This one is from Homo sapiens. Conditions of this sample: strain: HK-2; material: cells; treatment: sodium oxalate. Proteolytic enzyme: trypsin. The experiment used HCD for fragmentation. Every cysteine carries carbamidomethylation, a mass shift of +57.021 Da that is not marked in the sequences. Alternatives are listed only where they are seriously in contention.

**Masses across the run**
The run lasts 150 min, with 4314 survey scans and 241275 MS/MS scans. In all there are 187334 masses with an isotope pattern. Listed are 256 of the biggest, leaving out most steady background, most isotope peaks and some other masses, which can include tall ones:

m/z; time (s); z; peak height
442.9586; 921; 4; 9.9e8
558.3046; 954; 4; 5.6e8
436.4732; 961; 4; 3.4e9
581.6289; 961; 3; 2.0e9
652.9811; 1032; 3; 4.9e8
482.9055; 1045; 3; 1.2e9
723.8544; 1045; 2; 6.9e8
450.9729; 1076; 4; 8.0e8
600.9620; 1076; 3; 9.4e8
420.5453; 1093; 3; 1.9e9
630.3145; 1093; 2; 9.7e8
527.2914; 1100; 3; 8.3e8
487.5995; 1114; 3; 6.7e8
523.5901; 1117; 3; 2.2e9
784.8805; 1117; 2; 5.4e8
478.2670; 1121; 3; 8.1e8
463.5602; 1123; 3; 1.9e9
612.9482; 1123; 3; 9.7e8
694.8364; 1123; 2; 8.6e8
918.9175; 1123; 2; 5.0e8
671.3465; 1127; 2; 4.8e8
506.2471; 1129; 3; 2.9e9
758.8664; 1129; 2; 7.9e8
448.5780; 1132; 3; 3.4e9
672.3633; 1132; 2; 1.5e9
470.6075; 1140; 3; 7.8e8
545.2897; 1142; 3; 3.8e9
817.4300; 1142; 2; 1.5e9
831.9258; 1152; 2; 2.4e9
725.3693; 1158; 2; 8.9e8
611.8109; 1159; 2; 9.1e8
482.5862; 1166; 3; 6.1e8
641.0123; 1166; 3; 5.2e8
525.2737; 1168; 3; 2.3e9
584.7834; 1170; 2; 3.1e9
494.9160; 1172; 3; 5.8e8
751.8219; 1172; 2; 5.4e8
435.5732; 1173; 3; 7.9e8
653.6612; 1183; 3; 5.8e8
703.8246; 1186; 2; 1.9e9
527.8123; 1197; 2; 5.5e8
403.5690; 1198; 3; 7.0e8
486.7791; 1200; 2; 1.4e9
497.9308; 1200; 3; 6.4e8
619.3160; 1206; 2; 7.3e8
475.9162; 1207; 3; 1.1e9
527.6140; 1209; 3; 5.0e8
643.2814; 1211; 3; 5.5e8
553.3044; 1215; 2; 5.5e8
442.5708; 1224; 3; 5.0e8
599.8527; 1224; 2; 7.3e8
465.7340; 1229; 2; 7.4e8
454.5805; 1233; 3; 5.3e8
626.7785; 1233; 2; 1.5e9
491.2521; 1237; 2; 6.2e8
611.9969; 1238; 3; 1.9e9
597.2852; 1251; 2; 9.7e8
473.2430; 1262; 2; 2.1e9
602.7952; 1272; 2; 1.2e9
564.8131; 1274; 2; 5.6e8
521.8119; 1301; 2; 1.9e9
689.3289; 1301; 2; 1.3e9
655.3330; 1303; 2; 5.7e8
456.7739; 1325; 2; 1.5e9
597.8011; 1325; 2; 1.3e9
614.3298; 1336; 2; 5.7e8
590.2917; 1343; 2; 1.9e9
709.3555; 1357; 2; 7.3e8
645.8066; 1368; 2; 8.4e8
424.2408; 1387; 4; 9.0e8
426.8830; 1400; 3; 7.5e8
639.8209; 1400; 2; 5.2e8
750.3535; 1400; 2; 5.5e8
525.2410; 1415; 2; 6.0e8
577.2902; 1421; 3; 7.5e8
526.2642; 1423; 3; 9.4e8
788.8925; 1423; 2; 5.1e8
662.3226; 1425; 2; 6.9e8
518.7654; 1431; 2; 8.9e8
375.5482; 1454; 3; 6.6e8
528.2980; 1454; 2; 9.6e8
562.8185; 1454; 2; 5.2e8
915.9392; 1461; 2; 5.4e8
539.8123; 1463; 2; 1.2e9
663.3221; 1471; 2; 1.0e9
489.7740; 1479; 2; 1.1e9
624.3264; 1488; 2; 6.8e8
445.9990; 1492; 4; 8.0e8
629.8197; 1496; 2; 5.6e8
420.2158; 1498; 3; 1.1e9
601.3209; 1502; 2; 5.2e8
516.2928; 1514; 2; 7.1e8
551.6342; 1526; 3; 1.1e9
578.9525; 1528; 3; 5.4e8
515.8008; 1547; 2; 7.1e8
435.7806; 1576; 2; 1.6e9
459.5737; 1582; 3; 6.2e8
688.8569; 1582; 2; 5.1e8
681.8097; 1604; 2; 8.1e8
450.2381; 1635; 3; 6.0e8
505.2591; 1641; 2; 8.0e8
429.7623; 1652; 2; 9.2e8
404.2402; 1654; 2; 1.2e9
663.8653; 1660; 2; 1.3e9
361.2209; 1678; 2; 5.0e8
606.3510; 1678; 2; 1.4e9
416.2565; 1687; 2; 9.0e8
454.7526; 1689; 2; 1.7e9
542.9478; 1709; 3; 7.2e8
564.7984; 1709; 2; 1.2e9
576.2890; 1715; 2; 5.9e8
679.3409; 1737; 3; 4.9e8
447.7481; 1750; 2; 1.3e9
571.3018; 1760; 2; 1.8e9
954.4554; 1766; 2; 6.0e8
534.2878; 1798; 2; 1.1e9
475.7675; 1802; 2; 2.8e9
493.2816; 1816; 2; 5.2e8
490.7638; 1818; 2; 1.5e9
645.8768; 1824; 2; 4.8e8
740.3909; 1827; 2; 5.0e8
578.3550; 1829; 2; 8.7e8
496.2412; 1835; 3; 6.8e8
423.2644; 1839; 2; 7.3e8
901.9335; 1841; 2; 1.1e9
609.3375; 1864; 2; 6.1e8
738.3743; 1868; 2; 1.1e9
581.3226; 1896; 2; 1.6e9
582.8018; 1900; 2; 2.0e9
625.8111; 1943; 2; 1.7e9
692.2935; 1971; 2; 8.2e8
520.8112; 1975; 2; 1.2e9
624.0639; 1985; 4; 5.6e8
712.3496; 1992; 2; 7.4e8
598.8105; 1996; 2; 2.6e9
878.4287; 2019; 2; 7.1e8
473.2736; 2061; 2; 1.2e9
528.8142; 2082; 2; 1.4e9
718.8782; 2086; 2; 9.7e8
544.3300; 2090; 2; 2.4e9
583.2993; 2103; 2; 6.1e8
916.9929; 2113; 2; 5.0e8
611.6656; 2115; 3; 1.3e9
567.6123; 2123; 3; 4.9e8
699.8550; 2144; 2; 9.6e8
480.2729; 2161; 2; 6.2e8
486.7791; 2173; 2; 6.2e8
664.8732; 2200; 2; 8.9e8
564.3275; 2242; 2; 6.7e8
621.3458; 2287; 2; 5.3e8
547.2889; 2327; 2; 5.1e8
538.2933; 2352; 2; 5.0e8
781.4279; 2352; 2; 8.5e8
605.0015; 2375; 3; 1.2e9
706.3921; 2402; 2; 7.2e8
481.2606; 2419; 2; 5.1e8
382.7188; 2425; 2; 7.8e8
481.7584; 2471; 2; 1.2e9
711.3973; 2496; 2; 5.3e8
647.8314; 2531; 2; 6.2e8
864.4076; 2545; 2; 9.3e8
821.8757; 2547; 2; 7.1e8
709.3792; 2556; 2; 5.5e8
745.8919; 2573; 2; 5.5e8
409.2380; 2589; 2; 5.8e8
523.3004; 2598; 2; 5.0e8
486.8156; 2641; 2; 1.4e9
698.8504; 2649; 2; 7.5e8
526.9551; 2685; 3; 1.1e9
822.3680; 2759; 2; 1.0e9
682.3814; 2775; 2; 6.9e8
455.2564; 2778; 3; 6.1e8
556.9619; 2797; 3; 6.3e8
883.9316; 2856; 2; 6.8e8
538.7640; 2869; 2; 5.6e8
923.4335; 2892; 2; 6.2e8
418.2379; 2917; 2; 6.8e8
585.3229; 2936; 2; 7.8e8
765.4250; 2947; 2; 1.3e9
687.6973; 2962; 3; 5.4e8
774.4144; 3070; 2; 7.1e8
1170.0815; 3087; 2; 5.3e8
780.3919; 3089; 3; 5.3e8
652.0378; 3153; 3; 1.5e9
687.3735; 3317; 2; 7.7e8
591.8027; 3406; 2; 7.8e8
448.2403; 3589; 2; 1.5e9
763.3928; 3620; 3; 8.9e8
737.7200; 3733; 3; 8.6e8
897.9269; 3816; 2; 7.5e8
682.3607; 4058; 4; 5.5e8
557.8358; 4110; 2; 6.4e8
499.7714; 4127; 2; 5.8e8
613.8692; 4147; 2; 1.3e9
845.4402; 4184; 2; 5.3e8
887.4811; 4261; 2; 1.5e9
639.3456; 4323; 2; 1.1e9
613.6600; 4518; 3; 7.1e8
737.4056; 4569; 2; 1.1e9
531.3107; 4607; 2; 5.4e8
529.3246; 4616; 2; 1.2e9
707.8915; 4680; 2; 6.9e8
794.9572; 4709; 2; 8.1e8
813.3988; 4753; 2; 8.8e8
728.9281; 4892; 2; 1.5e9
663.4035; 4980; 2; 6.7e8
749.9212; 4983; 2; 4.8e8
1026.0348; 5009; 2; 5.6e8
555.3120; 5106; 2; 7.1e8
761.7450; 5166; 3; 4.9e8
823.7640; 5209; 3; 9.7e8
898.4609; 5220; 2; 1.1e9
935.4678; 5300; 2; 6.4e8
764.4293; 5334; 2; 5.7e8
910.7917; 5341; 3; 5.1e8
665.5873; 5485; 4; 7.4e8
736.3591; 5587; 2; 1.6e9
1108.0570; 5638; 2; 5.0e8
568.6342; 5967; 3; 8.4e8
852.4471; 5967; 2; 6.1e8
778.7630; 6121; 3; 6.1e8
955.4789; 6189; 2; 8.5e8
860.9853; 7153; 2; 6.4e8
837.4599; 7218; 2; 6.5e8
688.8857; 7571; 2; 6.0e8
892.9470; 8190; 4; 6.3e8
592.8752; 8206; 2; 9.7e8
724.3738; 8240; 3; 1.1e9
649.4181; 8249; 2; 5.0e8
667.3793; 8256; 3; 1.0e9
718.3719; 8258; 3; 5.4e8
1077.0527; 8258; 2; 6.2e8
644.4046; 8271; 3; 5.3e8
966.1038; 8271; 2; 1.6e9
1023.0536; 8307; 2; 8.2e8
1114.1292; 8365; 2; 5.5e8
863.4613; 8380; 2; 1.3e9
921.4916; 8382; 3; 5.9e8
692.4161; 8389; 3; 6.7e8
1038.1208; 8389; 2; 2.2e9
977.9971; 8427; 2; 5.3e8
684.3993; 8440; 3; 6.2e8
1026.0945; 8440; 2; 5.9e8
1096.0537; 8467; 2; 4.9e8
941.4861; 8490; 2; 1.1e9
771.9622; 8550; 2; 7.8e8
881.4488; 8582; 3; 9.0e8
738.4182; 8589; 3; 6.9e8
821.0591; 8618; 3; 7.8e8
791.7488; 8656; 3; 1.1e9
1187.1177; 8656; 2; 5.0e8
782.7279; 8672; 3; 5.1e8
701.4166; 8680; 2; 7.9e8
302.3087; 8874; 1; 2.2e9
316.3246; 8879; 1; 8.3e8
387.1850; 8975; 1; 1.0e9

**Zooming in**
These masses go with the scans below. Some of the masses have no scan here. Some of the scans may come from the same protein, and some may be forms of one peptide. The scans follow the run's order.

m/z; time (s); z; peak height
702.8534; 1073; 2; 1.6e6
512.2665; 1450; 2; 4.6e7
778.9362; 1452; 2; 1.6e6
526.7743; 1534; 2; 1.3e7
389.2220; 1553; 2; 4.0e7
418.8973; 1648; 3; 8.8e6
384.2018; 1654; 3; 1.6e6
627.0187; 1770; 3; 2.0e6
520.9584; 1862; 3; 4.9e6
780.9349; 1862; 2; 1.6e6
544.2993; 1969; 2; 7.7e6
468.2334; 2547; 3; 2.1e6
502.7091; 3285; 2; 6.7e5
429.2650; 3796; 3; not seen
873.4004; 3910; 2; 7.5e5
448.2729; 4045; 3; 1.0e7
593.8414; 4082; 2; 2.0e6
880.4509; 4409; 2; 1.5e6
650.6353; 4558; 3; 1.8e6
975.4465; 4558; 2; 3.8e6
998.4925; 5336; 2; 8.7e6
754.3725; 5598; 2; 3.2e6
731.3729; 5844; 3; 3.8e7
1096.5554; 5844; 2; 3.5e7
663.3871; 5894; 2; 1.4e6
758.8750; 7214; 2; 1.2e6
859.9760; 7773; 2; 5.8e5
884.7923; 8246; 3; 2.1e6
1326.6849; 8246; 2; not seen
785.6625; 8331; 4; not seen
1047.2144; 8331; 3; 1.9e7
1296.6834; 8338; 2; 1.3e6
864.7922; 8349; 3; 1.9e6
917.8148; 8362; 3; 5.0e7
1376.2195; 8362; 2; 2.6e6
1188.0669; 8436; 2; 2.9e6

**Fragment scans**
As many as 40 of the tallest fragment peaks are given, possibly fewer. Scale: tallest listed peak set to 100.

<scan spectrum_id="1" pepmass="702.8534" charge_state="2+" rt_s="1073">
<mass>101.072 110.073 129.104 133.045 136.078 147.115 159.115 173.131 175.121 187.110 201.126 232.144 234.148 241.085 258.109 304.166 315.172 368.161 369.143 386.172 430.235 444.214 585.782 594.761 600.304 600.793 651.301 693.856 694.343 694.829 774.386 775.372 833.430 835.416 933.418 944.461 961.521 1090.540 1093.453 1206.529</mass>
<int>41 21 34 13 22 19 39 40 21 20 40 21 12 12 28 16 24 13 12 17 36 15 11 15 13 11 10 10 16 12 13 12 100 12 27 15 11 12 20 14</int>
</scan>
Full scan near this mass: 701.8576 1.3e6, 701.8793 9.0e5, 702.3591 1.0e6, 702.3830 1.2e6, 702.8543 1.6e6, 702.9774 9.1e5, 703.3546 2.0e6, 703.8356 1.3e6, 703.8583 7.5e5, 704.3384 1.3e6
Fragment annotation:
147.115 y1
234.148 y2
833.430 y8
1090.540 y10
187.110 b2
315.172 b3
444.214 b4
129.104 y1-H2O
944.461 y9-NH3
600.793 y11-H2O^2+
159.115 a2
694.343 precursor-NH3^2+
368.161 QEQ-H2O internal
386.172 QEQ internal
101.072 Q immonium
133.045 C(cam) immonium
Best match: SVQEQPGTACLSK
Estimated probability: 0.99

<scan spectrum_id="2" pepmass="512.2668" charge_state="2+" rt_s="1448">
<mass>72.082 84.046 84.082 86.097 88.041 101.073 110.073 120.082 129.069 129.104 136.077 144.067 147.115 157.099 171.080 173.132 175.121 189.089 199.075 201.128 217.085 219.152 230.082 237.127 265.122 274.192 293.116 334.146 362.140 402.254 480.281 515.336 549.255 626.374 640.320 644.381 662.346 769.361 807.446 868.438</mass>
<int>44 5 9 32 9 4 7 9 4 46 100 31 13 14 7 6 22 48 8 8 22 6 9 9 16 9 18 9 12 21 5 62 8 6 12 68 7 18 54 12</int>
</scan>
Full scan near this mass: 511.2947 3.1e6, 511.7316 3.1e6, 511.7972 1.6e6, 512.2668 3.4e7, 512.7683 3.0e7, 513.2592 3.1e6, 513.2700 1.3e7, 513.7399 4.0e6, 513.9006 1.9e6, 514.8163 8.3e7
Fragment annotation:
175.121 y1
274.192 y2
402.254 y3
515.336 y4
644.381 y5
807.446 y6
217.085 b2
626.374 y5-H2O
199.075 b2-H2O
362.140 b3-H2O
88.041 a1
189.089 a2
237.127 TY-CO internal
265.122 TY internal
293.116 YE internal
72.082 V immonium
84.046 E-H2O immonium
86.097 L/I immonium
101.073 Q immonium
136.077 Y immonium
Best match: DTYELQVR
Estimated probability: 0.99

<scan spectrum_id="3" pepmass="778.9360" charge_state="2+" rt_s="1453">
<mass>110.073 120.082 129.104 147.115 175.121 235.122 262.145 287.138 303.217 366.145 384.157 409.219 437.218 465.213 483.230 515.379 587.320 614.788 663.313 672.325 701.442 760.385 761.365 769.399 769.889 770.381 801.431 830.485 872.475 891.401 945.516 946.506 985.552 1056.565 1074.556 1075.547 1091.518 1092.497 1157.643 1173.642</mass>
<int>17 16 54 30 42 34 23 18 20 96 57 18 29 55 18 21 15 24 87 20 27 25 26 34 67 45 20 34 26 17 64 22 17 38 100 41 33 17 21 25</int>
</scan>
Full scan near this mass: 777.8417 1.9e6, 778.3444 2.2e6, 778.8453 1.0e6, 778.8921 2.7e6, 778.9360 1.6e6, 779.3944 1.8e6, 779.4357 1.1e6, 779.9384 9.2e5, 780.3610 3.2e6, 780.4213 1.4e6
Fragment annotation:
147.115 y1
801.431 y8
872.475 y9
985.552 y10
1157.643 y12
287.138 b3
129.104 y1-H2O
Best match: SAQLTALAAQQQAAGK
Estimated probability: 0.90

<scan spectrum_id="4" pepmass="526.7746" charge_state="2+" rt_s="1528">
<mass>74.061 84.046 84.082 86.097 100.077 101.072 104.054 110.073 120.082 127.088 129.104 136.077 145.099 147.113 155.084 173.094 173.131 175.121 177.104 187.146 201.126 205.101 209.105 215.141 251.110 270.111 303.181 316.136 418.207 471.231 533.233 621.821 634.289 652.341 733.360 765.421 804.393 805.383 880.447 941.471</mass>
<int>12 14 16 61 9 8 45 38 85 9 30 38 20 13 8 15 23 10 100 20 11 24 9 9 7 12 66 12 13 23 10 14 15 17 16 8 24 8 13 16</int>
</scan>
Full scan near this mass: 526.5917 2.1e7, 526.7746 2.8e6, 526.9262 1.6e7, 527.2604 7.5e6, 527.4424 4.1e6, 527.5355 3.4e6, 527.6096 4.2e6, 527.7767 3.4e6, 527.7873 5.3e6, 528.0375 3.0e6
Fragment annotation:
147.113 y1
652.341 y6
765.421 y7
880.447 y8
173.094 b2
129.104 y1-H2O
201.126 y2-NH3
155.084 b2-H2O
270.111 b3-H2O
145.099 a2
74.061 T immonium
84.046 E-H2O immonium
84.082 K-NH3 immonium
86.097 L/I immonium
120.082 F immonium
Best match: ATDLSEFAAK
Estimated probability: 0.85

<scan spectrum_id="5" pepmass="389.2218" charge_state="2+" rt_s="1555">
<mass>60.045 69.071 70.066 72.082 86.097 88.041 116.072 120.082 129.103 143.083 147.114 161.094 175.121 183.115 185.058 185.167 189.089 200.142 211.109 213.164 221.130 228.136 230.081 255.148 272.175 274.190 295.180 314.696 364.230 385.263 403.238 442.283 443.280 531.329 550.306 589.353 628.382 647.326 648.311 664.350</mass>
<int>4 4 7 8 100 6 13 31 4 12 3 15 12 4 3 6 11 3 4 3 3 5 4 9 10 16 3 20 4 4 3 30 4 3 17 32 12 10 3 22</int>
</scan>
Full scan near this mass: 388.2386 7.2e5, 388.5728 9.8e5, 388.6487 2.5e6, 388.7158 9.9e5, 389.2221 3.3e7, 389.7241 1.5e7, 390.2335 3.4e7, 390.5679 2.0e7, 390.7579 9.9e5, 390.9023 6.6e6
Fragment annotation:
175.121 y1
272.175 y2
385.263 y3
442.283 y4
589.353 y5
295.180 y5^2+
189.089 b2
255.148 y2-NH3
60.045 a1
161.094 a2
70.066 P immonium
86.097 L/I immonium
120.082 F immonium
Best match: STFGIPR
Estimated probability: 0.99

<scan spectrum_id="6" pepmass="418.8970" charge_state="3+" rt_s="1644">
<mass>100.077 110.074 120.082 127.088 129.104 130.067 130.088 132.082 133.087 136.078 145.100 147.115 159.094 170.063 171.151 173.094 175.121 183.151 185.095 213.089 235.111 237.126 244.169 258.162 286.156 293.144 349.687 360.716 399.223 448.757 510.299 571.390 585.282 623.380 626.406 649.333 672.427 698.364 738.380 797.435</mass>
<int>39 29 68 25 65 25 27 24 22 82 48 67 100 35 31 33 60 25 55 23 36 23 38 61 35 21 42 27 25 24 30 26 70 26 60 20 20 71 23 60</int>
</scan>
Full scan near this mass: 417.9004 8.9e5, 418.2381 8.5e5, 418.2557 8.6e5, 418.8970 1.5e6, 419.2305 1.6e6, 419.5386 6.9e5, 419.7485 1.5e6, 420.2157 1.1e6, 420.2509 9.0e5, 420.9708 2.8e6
Fragment annotation:
175.121 y1
585.282 y5
293.144 y5^2+
698.364 y6
349.687 y6^2+
797.435 y7
399.223 y7^2+
448.757 y8^2+
173.094 b2
286.156 y2-H2O
145.100 a2
110.074 H immonium
159.094 W immonium
Best match: ATWVVLGHSER
Estimated probability: 0.99

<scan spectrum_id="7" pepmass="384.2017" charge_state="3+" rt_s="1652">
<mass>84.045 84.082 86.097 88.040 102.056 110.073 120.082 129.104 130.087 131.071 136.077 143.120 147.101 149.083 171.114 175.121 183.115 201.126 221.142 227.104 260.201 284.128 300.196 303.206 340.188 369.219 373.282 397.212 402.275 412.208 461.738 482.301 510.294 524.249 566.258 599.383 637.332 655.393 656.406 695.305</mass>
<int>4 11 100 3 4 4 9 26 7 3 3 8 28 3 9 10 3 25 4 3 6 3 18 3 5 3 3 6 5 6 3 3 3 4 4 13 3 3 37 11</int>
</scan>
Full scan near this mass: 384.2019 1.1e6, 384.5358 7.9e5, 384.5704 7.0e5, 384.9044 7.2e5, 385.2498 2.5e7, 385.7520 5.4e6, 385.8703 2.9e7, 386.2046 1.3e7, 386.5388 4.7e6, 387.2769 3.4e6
Fragment annotation:
175.121 y1
566.258 y4
695.305 y5
412.208 y6^2+
461.738 y7^2+
88.040 a1
201.126 a2
300.196 a3
84.045 E-H2O immonium
84.082 K-NH3 immonium
86.097 L/I immonium
102.056 E immonium
120.082 F immonium
Best match: DIVKEFEDR
Estimated probability: 0.75

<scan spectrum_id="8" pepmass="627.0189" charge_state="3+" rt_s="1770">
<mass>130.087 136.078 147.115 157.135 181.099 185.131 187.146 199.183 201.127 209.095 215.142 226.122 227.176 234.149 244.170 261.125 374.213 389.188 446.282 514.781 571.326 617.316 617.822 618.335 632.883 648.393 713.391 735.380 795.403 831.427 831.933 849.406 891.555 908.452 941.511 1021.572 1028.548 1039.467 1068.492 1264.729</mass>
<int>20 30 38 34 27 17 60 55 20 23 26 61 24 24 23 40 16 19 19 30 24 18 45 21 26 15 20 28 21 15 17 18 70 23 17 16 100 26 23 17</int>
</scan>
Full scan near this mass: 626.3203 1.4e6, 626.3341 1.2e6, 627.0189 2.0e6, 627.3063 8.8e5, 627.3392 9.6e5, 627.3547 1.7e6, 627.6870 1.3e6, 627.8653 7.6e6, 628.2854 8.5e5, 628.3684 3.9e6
Fragment annotation:
147.115 y1
244.170 y2
891.555 y8
446.282 y8^2+
632.883 y11^2+
130.087 y1-NH3
209.095 b2-H2O
374.213 PYI internal
389.188 PQY internal
648.393 PAHITK internal
136.078 Y immonium
Best match: EPPQYPYIPAHITKPK
Estimated probability: 0.70

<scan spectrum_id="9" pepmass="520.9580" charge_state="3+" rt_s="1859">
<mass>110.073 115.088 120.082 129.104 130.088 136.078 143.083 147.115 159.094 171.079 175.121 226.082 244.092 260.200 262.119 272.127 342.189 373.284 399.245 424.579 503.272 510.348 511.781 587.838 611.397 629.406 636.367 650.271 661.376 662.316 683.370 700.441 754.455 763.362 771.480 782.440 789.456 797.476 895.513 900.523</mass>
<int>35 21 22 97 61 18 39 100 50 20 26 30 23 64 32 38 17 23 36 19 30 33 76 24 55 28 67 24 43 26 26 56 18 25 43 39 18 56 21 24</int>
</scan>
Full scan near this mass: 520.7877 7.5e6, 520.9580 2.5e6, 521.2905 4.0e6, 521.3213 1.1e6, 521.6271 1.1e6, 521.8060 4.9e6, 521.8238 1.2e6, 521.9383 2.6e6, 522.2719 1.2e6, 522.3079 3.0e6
Fragment annotation:
175.121 y1
661.376 y5
587.838 y11^2+
636.367 y12^2+
424.579 y12^3+
399.245 y3-H2O
171.079 b2-H2O
272.127 b3-H2O
120.082 F immonium
Best match: STTPGGTGIKPFLER
Estimated probability: 0.90

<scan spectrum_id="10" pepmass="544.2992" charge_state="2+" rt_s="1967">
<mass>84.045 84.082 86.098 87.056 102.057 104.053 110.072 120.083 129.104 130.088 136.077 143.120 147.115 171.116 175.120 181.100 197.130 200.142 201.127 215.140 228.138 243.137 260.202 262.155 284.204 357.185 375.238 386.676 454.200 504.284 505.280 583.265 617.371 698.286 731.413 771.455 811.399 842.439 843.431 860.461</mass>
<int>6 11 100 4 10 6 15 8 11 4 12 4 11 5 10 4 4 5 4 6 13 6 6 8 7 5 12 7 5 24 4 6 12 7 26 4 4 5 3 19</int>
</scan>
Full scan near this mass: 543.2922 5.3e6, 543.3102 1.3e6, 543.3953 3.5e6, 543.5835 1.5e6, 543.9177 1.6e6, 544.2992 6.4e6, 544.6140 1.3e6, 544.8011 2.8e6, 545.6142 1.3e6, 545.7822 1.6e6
Fragment annotation:
175.120 y1
262.155 y2
375.238 y3
504.284 y4
617.371 y5
731.413 y6
860.461 y7
228.138 b3
357.185 b4
842.439 y7-H2O
843.431 y7-NH3
454.200 b5-NH3
87.056 a2
200.142 a3
143.120 GL-CO internal
171.116 GL internal
201.127 LS internal
215.140 LE-CO internal
243.137 LE internal
84.045 E-H2O immonium
86.098 L/I immonium
102.057 E immonium
Best match: GGLENLELSR
Estimated probability: 0.99

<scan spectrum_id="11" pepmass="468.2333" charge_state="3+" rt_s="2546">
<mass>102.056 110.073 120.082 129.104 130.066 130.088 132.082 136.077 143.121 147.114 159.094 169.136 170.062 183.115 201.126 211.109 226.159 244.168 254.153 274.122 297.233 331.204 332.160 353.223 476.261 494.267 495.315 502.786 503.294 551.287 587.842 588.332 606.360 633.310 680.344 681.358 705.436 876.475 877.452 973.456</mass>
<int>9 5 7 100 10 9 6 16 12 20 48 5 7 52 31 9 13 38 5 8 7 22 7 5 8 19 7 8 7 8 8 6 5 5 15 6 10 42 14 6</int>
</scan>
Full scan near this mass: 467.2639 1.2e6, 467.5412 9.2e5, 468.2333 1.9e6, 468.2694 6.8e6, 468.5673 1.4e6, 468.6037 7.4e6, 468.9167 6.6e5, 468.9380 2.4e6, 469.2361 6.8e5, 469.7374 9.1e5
Fragment annotation:
147.114 y1
973.456 y8
551.287 y9^2+
129.104 y1-H2O
130.088 y1-NH3
274.122 a2
102.056 E immonium
159.094 W immonium
Best match: DWKPEGDEWLK
Estimated probability: 0.75

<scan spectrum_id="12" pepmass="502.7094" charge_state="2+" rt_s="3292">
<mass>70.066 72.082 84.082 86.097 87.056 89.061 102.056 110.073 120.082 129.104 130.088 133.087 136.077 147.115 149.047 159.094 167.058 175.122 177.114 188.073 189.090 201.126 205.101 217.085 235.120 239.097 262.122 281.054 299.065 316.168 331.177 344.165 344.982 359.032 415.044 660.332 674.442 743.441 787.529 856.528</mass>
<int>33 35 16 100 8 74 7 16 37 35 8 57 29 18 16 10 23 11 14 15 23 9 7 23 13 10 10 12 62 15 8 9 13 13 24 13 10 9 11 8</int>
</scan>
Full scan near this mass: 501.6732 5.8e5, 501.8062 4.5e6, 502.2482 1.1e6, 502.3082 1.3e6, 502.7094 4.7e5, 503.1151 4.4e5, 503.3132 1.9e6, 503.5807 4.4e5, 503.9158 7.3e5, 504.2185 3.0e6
Fragment annotation: no assignments
Best match: no confident match

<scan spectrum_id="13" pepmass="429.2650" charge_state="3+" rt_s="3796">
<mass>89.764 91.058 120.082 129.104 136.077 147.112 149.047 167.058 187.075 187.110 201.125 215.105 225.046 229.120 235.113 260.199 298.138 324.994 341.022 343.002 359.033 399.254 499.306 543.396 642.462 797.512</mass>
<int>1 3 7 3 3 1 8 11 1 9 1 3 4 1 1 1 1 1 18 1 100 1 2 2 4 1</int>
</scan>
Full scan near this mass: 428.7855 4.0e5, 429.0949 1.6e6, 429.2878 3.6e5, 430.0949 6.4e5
Fragment annotation: no assignments
Best match: no reliable match

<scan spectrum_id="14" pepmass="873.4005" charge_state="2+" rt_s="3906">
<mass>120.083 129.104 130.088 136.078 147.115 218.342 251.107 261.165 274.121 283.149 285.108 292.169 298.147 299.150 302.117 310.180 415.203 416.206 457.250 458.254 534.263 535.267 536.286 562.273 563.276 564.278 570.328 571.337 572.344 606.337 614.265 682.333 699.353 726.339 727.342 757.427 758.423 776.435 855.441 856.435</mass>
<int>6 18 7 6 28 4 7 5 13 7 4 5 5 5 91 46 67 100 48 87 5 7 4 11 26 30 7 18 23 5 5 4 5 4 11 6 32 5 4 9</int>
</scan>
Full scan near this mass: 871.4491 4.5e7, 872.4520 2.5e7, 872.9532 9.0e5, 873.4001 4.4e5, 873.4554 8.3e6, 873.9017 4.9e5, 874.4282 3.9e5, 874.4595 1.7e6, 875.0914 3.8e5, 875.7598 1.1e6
Fragment annotation:
147.115 y1
606.337 y5
776.435 y7
129.104 y1-H2O
130.088 y1-NH3
758.423 y7-H2O
251.107 a2
136.078 Y immonium
Best match: DYQCNSAMGISQMLK
Estimated probability: 0.55

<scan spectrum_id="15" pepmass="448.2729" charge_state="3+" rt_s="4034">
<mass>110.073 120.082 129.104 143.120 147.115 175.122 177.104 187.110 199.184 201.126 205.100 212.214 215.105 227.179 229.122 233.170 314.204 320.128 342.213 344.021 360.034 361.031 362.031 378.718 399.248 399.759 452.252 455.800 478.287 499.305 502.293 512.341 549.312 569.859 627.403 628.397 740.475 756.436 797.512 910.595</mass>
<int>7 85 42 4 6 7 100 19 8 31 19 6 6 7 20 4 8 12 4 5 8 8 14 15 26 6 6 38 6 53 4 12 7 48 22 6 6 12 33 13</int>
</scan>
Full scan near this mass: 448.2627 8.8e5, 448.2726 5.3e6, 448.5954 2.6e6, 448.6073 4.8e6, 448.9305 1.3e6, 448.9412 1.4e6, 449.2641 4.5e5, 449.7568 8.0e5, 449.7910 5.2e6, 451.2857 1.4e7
Fragment annotation:
175.122 y1
499.305 y4
627.403 y5
314.204 y5^2+
797.512 y7
910.595 y8
455.800 y8^2+
512.341 y9^2+
569.859 y10^2+
205.100 b2
320.128 b3
177.104 a2
199.184 IL-CO internal
201.126 DI-CO internal
227.179 IL internal
229.122 DI internal
120.082 F immonium
Best match: GFDILGIKPVQR
Estimated probability: 0.99

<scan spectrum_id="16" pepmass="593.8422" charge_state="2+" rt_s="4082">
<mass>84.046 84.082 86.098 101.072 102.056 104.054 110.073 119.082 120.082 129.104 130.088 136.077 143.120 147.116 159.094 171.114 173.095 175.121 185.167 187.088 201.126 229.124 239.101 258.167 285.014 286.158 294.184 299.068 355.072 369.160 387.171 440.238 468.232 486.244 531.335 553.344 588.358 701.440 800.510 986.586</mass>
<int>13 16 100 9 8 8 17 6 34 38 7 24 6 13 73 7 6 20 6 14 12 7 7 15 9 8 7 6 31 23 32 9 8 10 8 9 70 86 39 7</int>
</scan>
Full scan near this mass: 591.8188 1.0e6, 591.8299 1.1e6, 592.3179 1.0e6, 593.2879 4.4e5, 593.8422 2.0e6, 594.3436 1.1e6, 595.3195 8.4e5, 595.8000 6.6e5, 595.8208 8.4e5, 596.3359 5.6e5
Fragment annotation:
175.121 y1
531.335 y5
588.358 y6
701.440 y7
800.510 y8
986.586 y9
387.171 b3
486.244 b4
369.160 b3-H2O
468.232 b4-H2O
102.056 a1
173.095 a2
143.120 IG-CO internal
171.114 IG internal
286.158 WV internal
84.046 E-H2O immonium
86.098 L/I immonium
159.094 W immonium
Best match: EAWVIGSVVAR
Estimated probability: 0.99

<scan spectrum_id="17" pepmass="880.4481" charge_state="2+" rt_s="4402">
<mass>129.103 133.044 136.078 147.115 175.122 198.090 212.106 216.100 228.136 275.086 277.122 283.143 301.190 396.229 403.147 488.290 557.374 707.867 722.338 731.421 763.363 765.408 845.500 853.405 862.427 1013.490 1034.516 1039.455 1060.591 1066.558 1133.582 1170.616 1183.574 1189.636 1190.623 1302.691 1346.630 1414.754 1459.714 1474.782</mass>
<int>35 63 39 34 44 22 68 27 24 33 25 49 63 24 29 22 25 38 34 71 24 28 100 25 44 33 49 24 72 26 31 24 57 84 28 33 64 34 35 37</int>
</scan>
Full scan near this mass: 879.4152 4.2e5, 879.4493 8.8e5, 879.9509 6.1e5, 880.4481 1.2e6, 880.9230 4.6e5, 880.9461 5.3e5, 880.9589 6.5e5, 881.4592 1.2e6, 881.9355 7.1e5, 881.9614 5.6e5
Fragment annotation:
147.115 y1
731.421 y7
1034.516 y10
1133.582 y11
212.106 b2
129.103 y1-H2O
133.044 C(cam) immonium
Best match: NPGCVVVDGMPPGVSFK
Estimated probability: 0.75

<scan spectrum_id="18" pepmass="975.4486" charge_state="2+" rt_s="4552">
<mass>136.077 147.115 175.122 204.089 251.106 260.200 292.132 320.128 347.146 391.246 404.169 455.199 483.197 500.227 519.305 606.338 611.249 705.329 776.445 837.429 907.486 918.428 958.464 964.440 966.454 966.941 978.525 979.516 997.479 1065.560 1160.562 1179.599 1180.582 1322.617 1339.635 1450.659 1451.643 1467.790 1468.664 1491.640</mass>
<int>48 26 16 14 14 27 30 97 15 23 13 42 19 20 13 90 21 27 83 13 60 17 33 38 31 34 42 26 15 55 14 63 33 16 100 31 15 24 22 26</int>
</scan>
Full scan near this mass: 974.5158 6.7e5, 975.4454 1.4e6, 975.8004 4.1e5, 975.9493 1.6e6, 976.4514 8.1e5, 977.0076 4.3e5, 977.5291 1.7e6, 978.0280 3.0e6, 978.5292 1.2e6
Fragment annotation:
147.115 y1
260.200 y2
391.246 y3
519.305 y4
606.338 y5
776.445 y7
907.486 y8
978.525 y9
1065.560 y10
1179.599 y11
1339.635 y12
320.128 b3
483.197 b4
611.249 b5
1322.617 y12-NH3
1450.659 y13-NH3
292.132 a3
455.199 a4
966.941 precursor-NH3^2+
347.146 SQM internal
404.169 NSAM internal
136.077 Y immonium
Best match: FGDYQCNSAMGISQMLK
Estimated probability: 0.99

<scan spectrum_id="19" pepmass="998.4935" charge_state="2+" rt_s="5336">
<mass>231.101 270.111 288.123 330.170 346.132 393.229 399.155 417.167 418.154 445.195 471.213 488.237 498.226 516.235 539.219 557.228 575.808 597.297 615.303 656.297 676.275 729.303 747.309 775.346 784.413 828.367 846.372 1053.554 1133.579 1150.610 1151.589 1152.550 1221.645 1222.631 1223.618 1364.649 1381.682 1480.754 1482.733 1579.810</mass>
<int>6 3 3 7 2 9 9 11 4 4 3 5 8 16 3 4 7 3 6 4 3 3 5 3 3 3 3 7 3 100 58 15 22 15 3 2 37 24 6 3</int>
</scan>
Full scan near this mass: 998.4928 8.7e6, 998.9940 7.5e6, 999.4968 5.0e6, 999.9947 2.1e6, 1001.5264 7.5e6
Fragment annotation:
393.229 y3
784.413 y6
1053.554 y9
1150.610 y10
575.808 y10^2+
1221.645 y11
1381.682 y12
1480.754 y13
1579.810 y14
288.123 b3
417.167 b4
516.235 b5
615.303 b6
775.346 b7
846.372 b8
1133.579 y10-NH3
1364.649 y12-NH3
270.111 b3-H2O
399.155 b4-H2O
498.226 b5-H2O
597.297 b6-H2O
828.367 b8-H2O
231.101 TE internal
330.170 TEV internal
346.132 DTE internal
Best match: ADTEVVCAPPTAYIDFAR
Estimated probability: 0.99

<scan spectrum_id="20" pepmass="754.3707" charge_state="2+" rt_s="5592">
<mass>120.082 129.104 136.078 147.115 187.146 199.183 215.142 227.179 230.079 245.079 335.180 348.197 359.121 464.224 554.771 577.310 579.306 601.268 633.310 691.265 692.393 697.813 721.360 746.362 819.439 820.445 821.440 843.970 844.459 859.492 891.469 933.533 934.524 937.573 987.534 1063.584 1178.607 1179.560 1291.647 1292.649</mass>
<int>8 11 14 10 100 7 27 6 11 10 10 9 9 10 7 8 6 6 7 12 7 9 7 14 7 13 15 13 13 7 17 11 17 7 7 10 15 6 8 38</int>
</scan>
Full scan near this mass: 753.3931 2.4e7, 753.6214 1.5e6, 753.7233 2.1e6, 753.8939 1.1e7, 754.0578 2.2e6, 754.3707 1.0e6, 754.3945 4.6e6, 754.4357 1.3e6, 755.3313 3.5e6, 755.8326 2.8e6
Fragment annotation:
633.310 y5
859.492 y7
987.534 y8
245.079 b2
120.082 F immonium
Best match: DEEFQILANSWR
Estimated probability: 0.65

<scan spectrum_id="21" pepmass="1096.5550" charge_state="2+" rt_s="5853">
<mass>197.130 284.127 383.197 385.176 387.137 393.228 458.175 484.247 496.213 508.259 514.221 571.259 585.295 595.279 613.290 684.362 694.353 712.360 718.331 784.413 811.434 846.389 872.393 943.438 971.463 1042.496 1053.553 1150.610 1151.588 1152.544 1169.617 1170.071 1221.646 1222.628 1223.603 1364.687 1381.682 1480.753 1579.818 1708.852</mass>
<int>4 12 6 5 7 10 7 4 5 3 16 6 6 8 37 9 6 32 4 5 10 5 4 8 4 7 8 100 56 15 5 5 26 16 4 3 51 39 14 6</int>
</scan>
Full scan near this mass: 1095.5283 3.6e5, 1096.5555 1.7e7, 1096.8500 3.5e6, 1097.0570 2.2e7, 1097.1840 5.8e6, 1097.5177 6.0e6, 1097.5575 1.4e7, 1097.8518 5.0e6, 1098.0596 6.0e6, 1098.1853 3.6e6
Compared with scan 19, the neutral mass is about 196.12 Da heavier. Recurring here: scan 19's y3, y6, y9, y10, y11, y12, y13 and y14. Moved by the same mass: scan 19's b3 to 484.247 (b5 here), b4 to 613.290 (b6 here), b5 to 712.360 (b7 here), b6 to 811.434 (b8 here), b7 to 971.463 (b9 here).
Fragment annotation:
393.228 y3
508.259 y4
784.413 y6
1053.553 y9
1150.610 y10
1221.646 y11
1381.682 y12
1480.753 y13
1579.818 y14
1708.852 y15
197.130 b2
383.197 b4
484.247 b5
613.290 b6
712.360 b7
811.434 b8
971.463 b9
1042.496 b10
595.279 b6-H2O
694.353 b7-H2O
585.295 a6
684.362 a7
284.127 PAD internal
385.176 PADT internal
514.221 PADTE internal
Best match: VPADTEVVCAPPTAYIDFAR
Estimated probability: 0.99

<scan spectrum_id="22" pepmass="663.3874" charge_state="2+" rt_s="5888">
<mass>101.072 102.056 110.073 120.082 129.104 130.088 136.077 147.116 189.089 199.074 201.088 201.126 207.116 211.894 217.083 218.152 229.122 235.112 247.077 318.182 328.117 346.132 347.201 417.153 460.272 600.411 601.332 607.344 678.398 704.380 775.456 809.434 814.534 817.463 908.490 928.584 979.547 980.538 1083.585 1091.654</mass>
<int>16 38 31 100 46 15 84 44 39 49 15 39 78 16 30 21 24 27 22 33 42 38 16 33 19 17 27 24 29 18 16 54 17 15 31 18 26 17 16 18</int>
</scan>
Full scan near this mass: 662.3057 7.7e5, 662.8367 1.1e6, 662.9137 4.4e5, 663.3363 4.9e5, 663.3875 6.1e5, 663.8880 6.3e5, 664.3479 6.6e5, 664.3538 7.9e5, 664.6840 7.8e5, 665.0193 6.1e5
Fragment annotation: no assignments
Best match: no confident match

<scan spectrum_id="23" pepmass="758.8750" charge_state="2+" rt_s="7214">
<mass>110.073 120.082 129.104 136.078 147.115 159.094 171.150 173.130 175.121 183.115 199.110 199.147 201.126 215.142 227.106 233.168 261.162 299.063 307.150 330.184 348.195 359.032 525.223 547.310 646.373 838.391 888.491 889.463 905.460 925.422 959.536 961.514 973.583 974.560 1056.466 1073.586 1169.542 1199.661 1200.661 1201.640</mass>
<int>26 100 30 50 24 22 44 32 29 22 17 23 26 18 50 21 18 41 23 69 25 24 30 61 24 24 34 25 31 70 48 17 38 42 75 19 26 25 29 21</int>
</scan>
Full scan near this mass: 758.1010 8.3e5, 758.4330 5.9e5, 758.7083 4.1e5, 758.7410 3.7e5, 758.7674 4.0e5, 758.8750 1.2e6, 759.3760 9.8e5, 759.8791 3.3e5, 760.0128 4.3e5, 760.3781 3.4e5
Fragment annotation:
147.115 y1
307.150 y2
525.223 y4
838.391 y7
925.422 y8
1056.466 y9
1169.542 y10
201.126 b2
348.195 b3
129.104 y1-H2O
183.115 b2-H2O
330.184 b3-H2O
173.130 a2
120.082 F immonium
Best match: VTFLMSALESMCK
Estimated probability: 0.99

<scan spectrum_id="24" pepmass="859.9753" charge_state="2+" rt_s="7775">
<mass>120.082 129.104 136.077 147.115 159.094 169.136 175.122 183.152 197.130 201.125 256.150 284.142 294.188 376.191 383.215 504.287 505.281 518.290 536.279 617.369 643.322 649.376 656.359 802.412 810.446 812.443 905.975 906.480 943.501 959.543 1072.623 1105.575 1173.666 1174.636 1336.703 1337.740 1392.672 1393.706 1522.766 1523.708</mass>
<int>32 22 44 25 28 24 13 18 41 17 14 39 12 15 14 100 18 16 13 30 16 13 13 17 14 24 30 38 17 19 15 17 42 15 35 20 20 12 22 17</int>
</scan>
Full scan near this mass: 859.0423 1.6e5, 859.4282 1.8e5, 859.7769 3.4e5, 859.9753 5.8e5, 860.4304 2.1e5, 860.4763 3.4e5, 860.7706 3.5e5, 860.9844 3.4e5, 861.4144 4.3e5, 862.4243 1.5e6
Fragment annotation:
147.115 y1
504.287 y4
617.369 y5
959.543 y8
1072.623 y9
1173.666 y10
1336.703 y11
1522.766 y12
810.446 y13^2+
197.130 b2
383.215 b3
129.104 y1-H2O
169.136 a2
284.142 PW internal
136.077 Y immonium
159.094 W immonium
Best match: VPWYTINLDLPPYK
Estimated probability: 0.99

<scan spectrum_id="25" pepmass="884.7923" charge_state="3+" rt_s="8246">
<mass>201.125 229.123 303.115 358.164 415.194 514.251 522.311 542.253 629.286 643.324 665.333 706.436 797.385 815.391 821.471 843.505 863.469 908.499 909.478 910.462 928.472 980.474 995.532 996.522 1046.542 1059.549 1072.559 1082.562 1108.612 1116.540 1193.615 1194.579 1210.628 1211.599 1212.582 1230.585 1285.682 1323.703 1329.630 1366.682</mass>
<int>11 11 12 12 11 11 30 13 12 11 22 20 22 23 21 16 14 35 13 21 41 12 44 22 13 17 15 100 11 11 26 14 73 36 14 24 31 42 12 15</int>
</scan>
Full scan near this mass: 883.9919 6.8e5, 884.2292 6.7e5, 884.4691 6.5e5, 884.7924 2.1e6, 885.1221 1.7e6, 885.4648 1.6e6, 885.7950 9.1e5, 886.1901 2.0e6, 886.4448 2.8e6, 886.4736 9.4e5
Fragment annotation:
522.311 y4
706.436 y6
821.471 y7
908.499 y8
995.532 y9
1082.562 y10
1210.628 y11
1323.703 y12
629.286 b6
815.391 b8
928.472 b9
1116.540 b11
1230.585 b12
797.385 b8-H2O
910.462 b9-H2O
1212.582 b12-H2O
201.125 TV internal
303.115 MGN internal
542.253 PETVD internal
Best match: SPETVDSVIMGNVLQSSSDAIYLAR
Estimated probability: 0.99

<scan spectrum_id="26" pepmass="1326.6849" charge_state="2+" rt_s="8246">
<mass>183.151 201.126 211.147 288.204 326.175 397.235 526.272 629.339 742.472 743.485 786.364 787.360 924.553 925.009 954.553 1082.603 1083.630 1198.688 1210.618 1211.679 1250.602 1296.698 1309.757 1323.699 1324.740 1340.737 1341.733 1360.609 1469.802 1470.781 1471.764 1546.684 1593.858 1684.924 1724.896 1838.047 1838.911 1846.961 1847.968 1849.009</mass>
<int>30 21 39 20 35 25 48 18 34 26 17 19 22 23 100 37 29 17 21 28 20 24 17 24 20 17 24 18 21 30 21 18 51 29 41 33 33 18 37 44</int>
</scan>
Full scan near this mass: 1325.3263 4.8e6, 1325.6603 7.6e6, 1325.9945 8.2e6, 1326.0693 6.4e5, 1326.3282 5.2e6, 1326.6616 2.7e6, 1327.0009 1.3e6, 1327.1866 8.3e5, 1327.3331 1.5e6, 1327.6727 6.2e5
Fragment annotation:
1210.618 y11
1323.699 y12
1724.896 y16
Best match: SPETVDSVIMGNVLQSSSDAIYLAR
Estimated probability: 0.45
Could also be: PIKGAAGRPLELSDFRMEESFSSK (prob. 0.15)
More than one sequence is compatible with the scan.

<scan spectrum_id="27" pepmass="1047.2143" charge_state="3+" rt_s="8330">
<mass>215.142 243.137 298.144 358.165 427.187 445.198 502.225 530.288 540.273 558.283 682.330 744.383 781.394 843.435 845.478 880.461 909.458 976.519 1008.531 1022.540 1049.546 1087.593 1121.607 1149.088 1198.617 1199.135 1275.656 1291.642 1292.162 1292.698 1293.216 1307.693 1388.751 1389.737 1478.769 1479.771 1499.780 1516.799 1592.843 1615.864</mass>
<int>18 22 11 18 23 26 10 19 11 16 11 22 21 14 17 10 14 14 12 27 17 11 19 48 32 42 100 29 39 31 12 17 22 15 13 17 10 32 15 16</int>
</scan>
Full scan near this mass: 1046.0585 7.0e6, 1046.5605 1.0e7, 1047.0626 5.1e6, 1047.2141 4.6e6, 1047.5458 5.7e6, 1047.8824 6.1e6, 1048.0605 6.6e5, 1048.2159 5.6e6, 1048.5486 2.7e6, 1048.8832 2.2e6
Fragment annotation:
845.478 y8
976.519 y9
1275.656 y12
1388.751 y13
1516.799 y14
1615.864 y15
1149.088 y21^2+
1198.617 y22^2+
243.137 b2
358.165 b3
445.198 b4
558.283 b5
843.435 b7
1499.780 y14-NH3
427.187 b4-H2O
540.273 b5-H2O
215.142 a2
530.288 a5
Best match: LEDSLWVSLTDQHVQLPMAMTAENLAVK
Estimated probability: 0.90

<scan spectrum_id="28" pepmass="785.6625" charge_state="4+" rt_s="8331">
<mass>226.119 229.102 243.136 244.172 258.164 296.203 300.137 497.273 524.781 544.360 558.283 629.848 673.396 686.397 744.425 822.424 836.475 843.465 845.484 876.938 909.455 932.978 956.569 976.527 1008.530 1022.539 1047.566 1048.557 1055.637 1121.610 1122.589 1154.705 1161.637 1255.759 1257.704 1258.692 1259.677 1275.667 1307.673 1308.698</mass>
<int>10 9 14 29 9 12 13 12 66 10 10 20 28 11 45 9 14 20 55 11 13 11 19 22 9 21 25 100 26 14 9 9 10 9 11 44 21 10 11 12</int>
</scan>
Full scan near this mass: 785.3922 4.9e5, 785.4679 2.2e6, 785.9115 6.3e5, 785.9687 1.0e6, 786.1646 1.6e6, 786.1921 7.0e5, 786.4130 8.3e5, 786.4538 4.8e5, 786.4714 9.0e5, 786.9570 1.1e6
The same neutral mass as scan 27, in a different charge state and at about the same time. Shared peaks include scan 27's b2, b5, y8, y9 and y12.
Fragment annotation:
544.360 y5
673.396 y6
744.425 y7
845.484 y8
976.527 y9
1047.566 y10
1275.667 y12
243.136 b2
558.283 b5
932.978 b16^2+
Best match: LEDSLWVSLTDQHVQLPMAMTAENLAVK
Estimated probability: 0.90

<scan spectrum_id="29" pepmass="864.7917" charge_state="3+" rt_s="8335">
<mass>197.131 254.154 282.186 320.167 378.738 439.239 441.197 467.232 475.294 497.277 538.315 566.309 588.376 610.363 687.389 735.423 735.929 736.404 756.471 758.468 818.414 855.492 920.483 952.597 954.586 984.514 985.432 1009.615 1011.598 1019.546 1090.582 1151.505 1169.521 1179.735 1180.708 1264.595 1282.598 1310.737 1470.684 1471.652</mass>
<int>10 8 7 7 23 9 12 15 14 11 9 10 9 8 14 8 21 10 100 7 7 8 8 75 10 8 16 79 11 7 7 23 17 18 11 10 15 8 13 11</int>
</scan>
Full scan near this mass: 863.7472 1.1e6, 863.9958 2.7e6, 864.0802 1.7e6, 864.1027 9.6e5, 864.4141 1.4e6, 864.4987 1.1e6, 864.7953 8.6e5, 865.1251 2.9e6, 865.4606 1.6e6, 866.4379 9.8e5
Fragment annotation:
475.294 y5
588.376 y6
756.471 y8
378.738 y8^2+
952.597 y10
1009.615 y11
1179.735 y13
320.167 b3
467.232 b4
566.309 b5
985.432 b9
1169.521 b11
1282.598 b12
1470.684 b14
1151.505 b11-H2O
1264.595 b12-H2O
439.239 a4
197.131 PV internal
254.154 GPV internal
282.186 PAI internal
497.277 PAISGA internal
Best match: VGYFVSGCDPSIMGIGPVPAISGALK
Estimated probability: 0.90

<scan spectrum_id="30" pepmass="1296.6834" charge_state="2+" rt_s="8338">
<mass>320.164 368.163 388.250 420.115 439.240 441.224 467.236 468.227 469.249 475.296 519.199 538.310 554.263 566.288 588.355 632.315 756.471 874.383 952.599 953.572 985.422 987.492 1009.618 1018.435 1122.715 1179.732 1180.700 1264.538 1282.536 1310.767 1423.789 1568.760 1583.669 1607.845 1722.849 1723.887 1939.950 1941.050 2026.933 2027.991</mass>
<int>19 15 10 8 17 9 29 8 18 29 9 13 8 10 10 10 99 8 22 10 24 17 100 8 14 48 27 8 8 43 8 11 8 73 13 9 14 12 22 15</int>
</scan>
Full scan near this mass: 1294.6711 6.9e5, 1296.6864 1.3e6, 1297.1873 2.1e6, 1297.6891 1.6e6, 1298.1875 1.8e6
The same neutral mass as scan 29, in a different charge state and at about the same time. Recurring here: scan 29's b3, b4, b9, y5, y8, y10, y11 and y13.
Fragment annotation:
475.296 y5
756.471 y8
952.599 y10
1009.618 y11
1122.715 y12
1179.732 y13
1310.767 y14
320.164 b3
467.236 b4
985.422 b9
439.240 a4
368.163 GYF internal
Best match: VGYFVSGCDPSIMGIGPVPAISGALK
Estimated probability: 0.90

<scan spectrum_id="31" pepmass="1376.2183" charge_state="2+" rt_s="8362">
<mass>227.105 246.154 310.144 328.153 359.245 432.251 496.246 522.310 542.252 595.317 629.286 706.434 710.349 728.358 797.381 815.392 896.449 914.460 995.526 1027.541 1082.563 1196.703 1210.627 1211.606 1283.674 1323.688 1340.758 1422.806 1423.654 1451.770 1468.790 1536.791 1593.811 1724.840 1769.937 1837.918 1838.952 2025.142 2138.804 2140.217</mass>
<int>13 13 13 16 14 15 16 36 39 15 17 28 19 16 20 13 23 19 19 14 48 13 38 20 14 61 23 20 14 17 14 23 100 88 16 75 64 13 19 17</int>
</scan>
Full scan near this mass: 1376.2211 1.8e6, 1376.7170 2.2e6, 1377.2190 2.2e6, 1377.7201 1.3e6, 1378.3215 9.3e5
Compared with scan 25, this peptide measures about 99.07 Da heavier. The peaks in common include scan 25's y4, y6, y9, y10, y11 and y12. Shifted by that mass: that scan's b6 to 728.358 (b7 here), b8 to 914.460 (b9 here), b9 to 1027.541 (b10 here).
Fragment annotation:
246.154 y2
359.245 y3
522.310 y4
706.434 y6
995.526 y9
1082.563 y10
1210.627 y11
1323.688 y12
1536.791 y14
1593.811 y15
1724.840 y16
1837.918 y17
728.358 b7
815.392 b8
914.460 b9
1027.541 b10
496.246 b5-H2O
595.317 b6-H2O
710.349 b7-H2O
797.381 b8-H2O
896.449 b9-H2O
227.105 PE internal
310.144 PET-H2O internal
328.153 PET internal
542.252 PETVD internal
629.286 PETVDS internal
Best match: VSPETVDSVIMGNVLQSSSDAIYLAR
Estimated probability: 0.99

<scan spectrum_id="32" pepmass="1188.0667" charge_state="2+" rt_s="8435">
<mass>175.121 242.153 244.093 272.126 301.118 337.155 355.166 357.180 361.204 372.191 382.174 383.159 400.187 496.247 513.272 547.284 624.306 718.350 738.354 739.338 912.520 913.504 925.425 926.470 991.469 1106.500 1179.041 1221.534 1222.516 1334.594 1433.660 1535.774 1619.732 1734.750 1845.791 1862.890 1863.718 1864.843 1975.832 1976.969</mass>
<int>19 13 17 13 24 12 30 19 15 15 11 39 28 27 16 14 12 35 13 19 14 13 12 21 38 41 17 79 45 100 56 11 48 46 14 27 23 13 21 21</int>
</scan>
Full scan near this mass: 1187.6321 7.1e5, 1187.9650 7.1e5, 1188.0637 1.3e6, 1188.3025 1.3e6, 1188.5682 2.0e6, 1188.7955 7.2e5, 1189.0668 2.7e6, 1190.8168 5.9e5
Fragment annotation:
175.121 y1
361.204 y2
547.284 y3
718.350 y5
991.469 y7
1106.500 y8
1221.534 y9
1334.594 y10
1433.660 y11
244.093 b2
301.118 b3
400.187 b4
513.272 b5
382.174 b4-H2O
383.159 b4-NH3
496.247 b5-NH3
624.306 b6-NH3
738.354 b7-H2O
739.338 b7-NH3
925.425 b8-NH3
372.191 a4
1179.041 precursor-H2O^2+
242.153 LQ internal
272.126 DGV internal
357.180 LQD internal
Best match: QDGVLQDWVIDDCIGNWWR
Estimated probability: 0.99

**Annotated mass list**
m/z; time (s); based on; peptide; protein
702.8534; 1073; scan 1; SVQEQPGTACLSK; ANLN
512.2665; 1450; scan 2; DTYELQVR; MAGT1
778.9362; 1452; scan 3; SAQLTALAAQQQAAGK; SYAP1
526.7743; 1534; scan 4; ATDLSEFAAK; ACAA2
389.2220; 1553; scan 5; STFGIPR; GTF2I
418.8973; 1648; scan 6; ATWVVLGHSER; TPI1
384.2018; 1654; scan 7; DIVKEFEDR (uncertain); RARS1, if the peptide is right
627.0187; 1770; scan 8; EPPQYPYIPAHITKPK (uncertain); NUDT21, if the peptide is right
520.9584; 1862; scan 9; STTPGGTGIKPFLER; ANLN
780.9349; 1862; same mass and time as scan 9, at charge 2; STTPGGTGIKPFLER; ANLN
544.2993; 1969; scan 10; GGLENLELSR; EMC2
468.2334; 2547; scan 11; DWKPEGDEWLK (uncertain); TMEM38B, if the peptide is right
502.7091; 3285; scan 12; unknown; -
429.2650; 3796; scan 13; unknown; -
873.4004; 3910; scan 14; DYQCNSAMGISQMLK (uncertain); RARS1, if the peptide is right
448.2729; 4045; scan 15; GFDILGIKPVQR; RARS1
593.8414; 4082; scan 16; EAWVIGSVVAR; GART
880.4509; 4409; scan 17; NPGCVVVDGMPPGVSFK (uncertain); GTF2I, if the peptide is right
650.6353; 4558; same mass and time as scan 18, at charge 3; FGDYQCNSAMGISQMLK; RARS1
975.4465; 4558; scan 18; FGDYQCNSAMGISQMLK; RARS1
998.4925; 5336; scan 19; ADTEVVCAPPTAYIDFAR; TPI1
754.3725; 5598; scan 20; DEEFQILANSWR (uncertain); MAGT1, if the peptide is right
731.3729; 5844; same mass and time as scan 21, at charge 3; VPADTEVVCAPPTAYIDFAR; TPI1
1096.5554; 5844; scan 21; VPADTEVVCAPPTAYIDFAR; TPI1
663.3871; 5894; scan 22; unknown; -
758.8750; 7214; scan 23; VTFLMSALESMCK; GTF2I
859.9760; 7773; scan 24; VPWYTINLDLPPYK; ASAH1
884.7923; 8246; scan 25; SPETVDSVIMGNVLQSSSDAIYLAR; ACAA2
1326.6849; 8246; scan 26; SPETVDSVIMGNVLQSSSDAIYLAR (only a guess); ACAA2, if the peptide is right
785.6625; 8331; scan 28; LEDSLWVSLTDQHVQLPMAMTAENLAVK; ACAA2
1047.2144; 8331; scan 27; LEDSLWVSLTDQHVQLPMAMTAENLAVK; ACAA2
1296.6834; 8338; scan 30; VGYFVSGCDPSIMGIGPVPAISGALK; ACAA2
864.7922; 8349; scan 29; VGYFVSGCDPSIMGIGPVPAISGALK; ACAA2
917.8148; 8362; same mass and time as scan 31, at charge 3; VSPETVDSVIMGNVLQSSSDAIYLAR; ACAA2
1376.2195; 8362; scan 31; VSPETVDSVIMGNVLQSSSDAIYLAR; ACAA2
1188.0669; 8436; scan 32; QDGVLQDWVIDDCIGNWWR; NUDT21

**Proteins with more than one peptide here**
- Scans 1 and 9: 2 peptides of Anillin (ANLN, Q9NQW6). These scans cover residues 225-237 and 362-376 of its 1124 residues.
- Scans 4, 25, 27, 28, 29, 30 and 31: 5 peptides of 3-ketoacyl-CoA thiolase, mitochondrial (ACAA2, P42765). These scans cover residues 29-38, 46-71, 144-171 and 280-305 of its 397 residues. Scan 26 may belong here too.
- Scans 5 and 23: 2 peptides of General transcription factor II-I (GTF2I, P78347). These scans cover residues 23-35 and 784-790 of its 998 residues. Scan 17 may belong here too.
- Scans 6, 19 and 21: 3 peptides of Triosephosphate isomerase (TPI1, P60174). These scans cover residues 34-53 and 89-99 of its 249 residues.
- Scans 15 and 18: 2 peptides of Arginine--tRNA ligase, cytoplasmic (RARS1, P54136). These scans cover residues 110-126 and 648-659 of its 660 residues. Scans 7 and 14 may belong here too.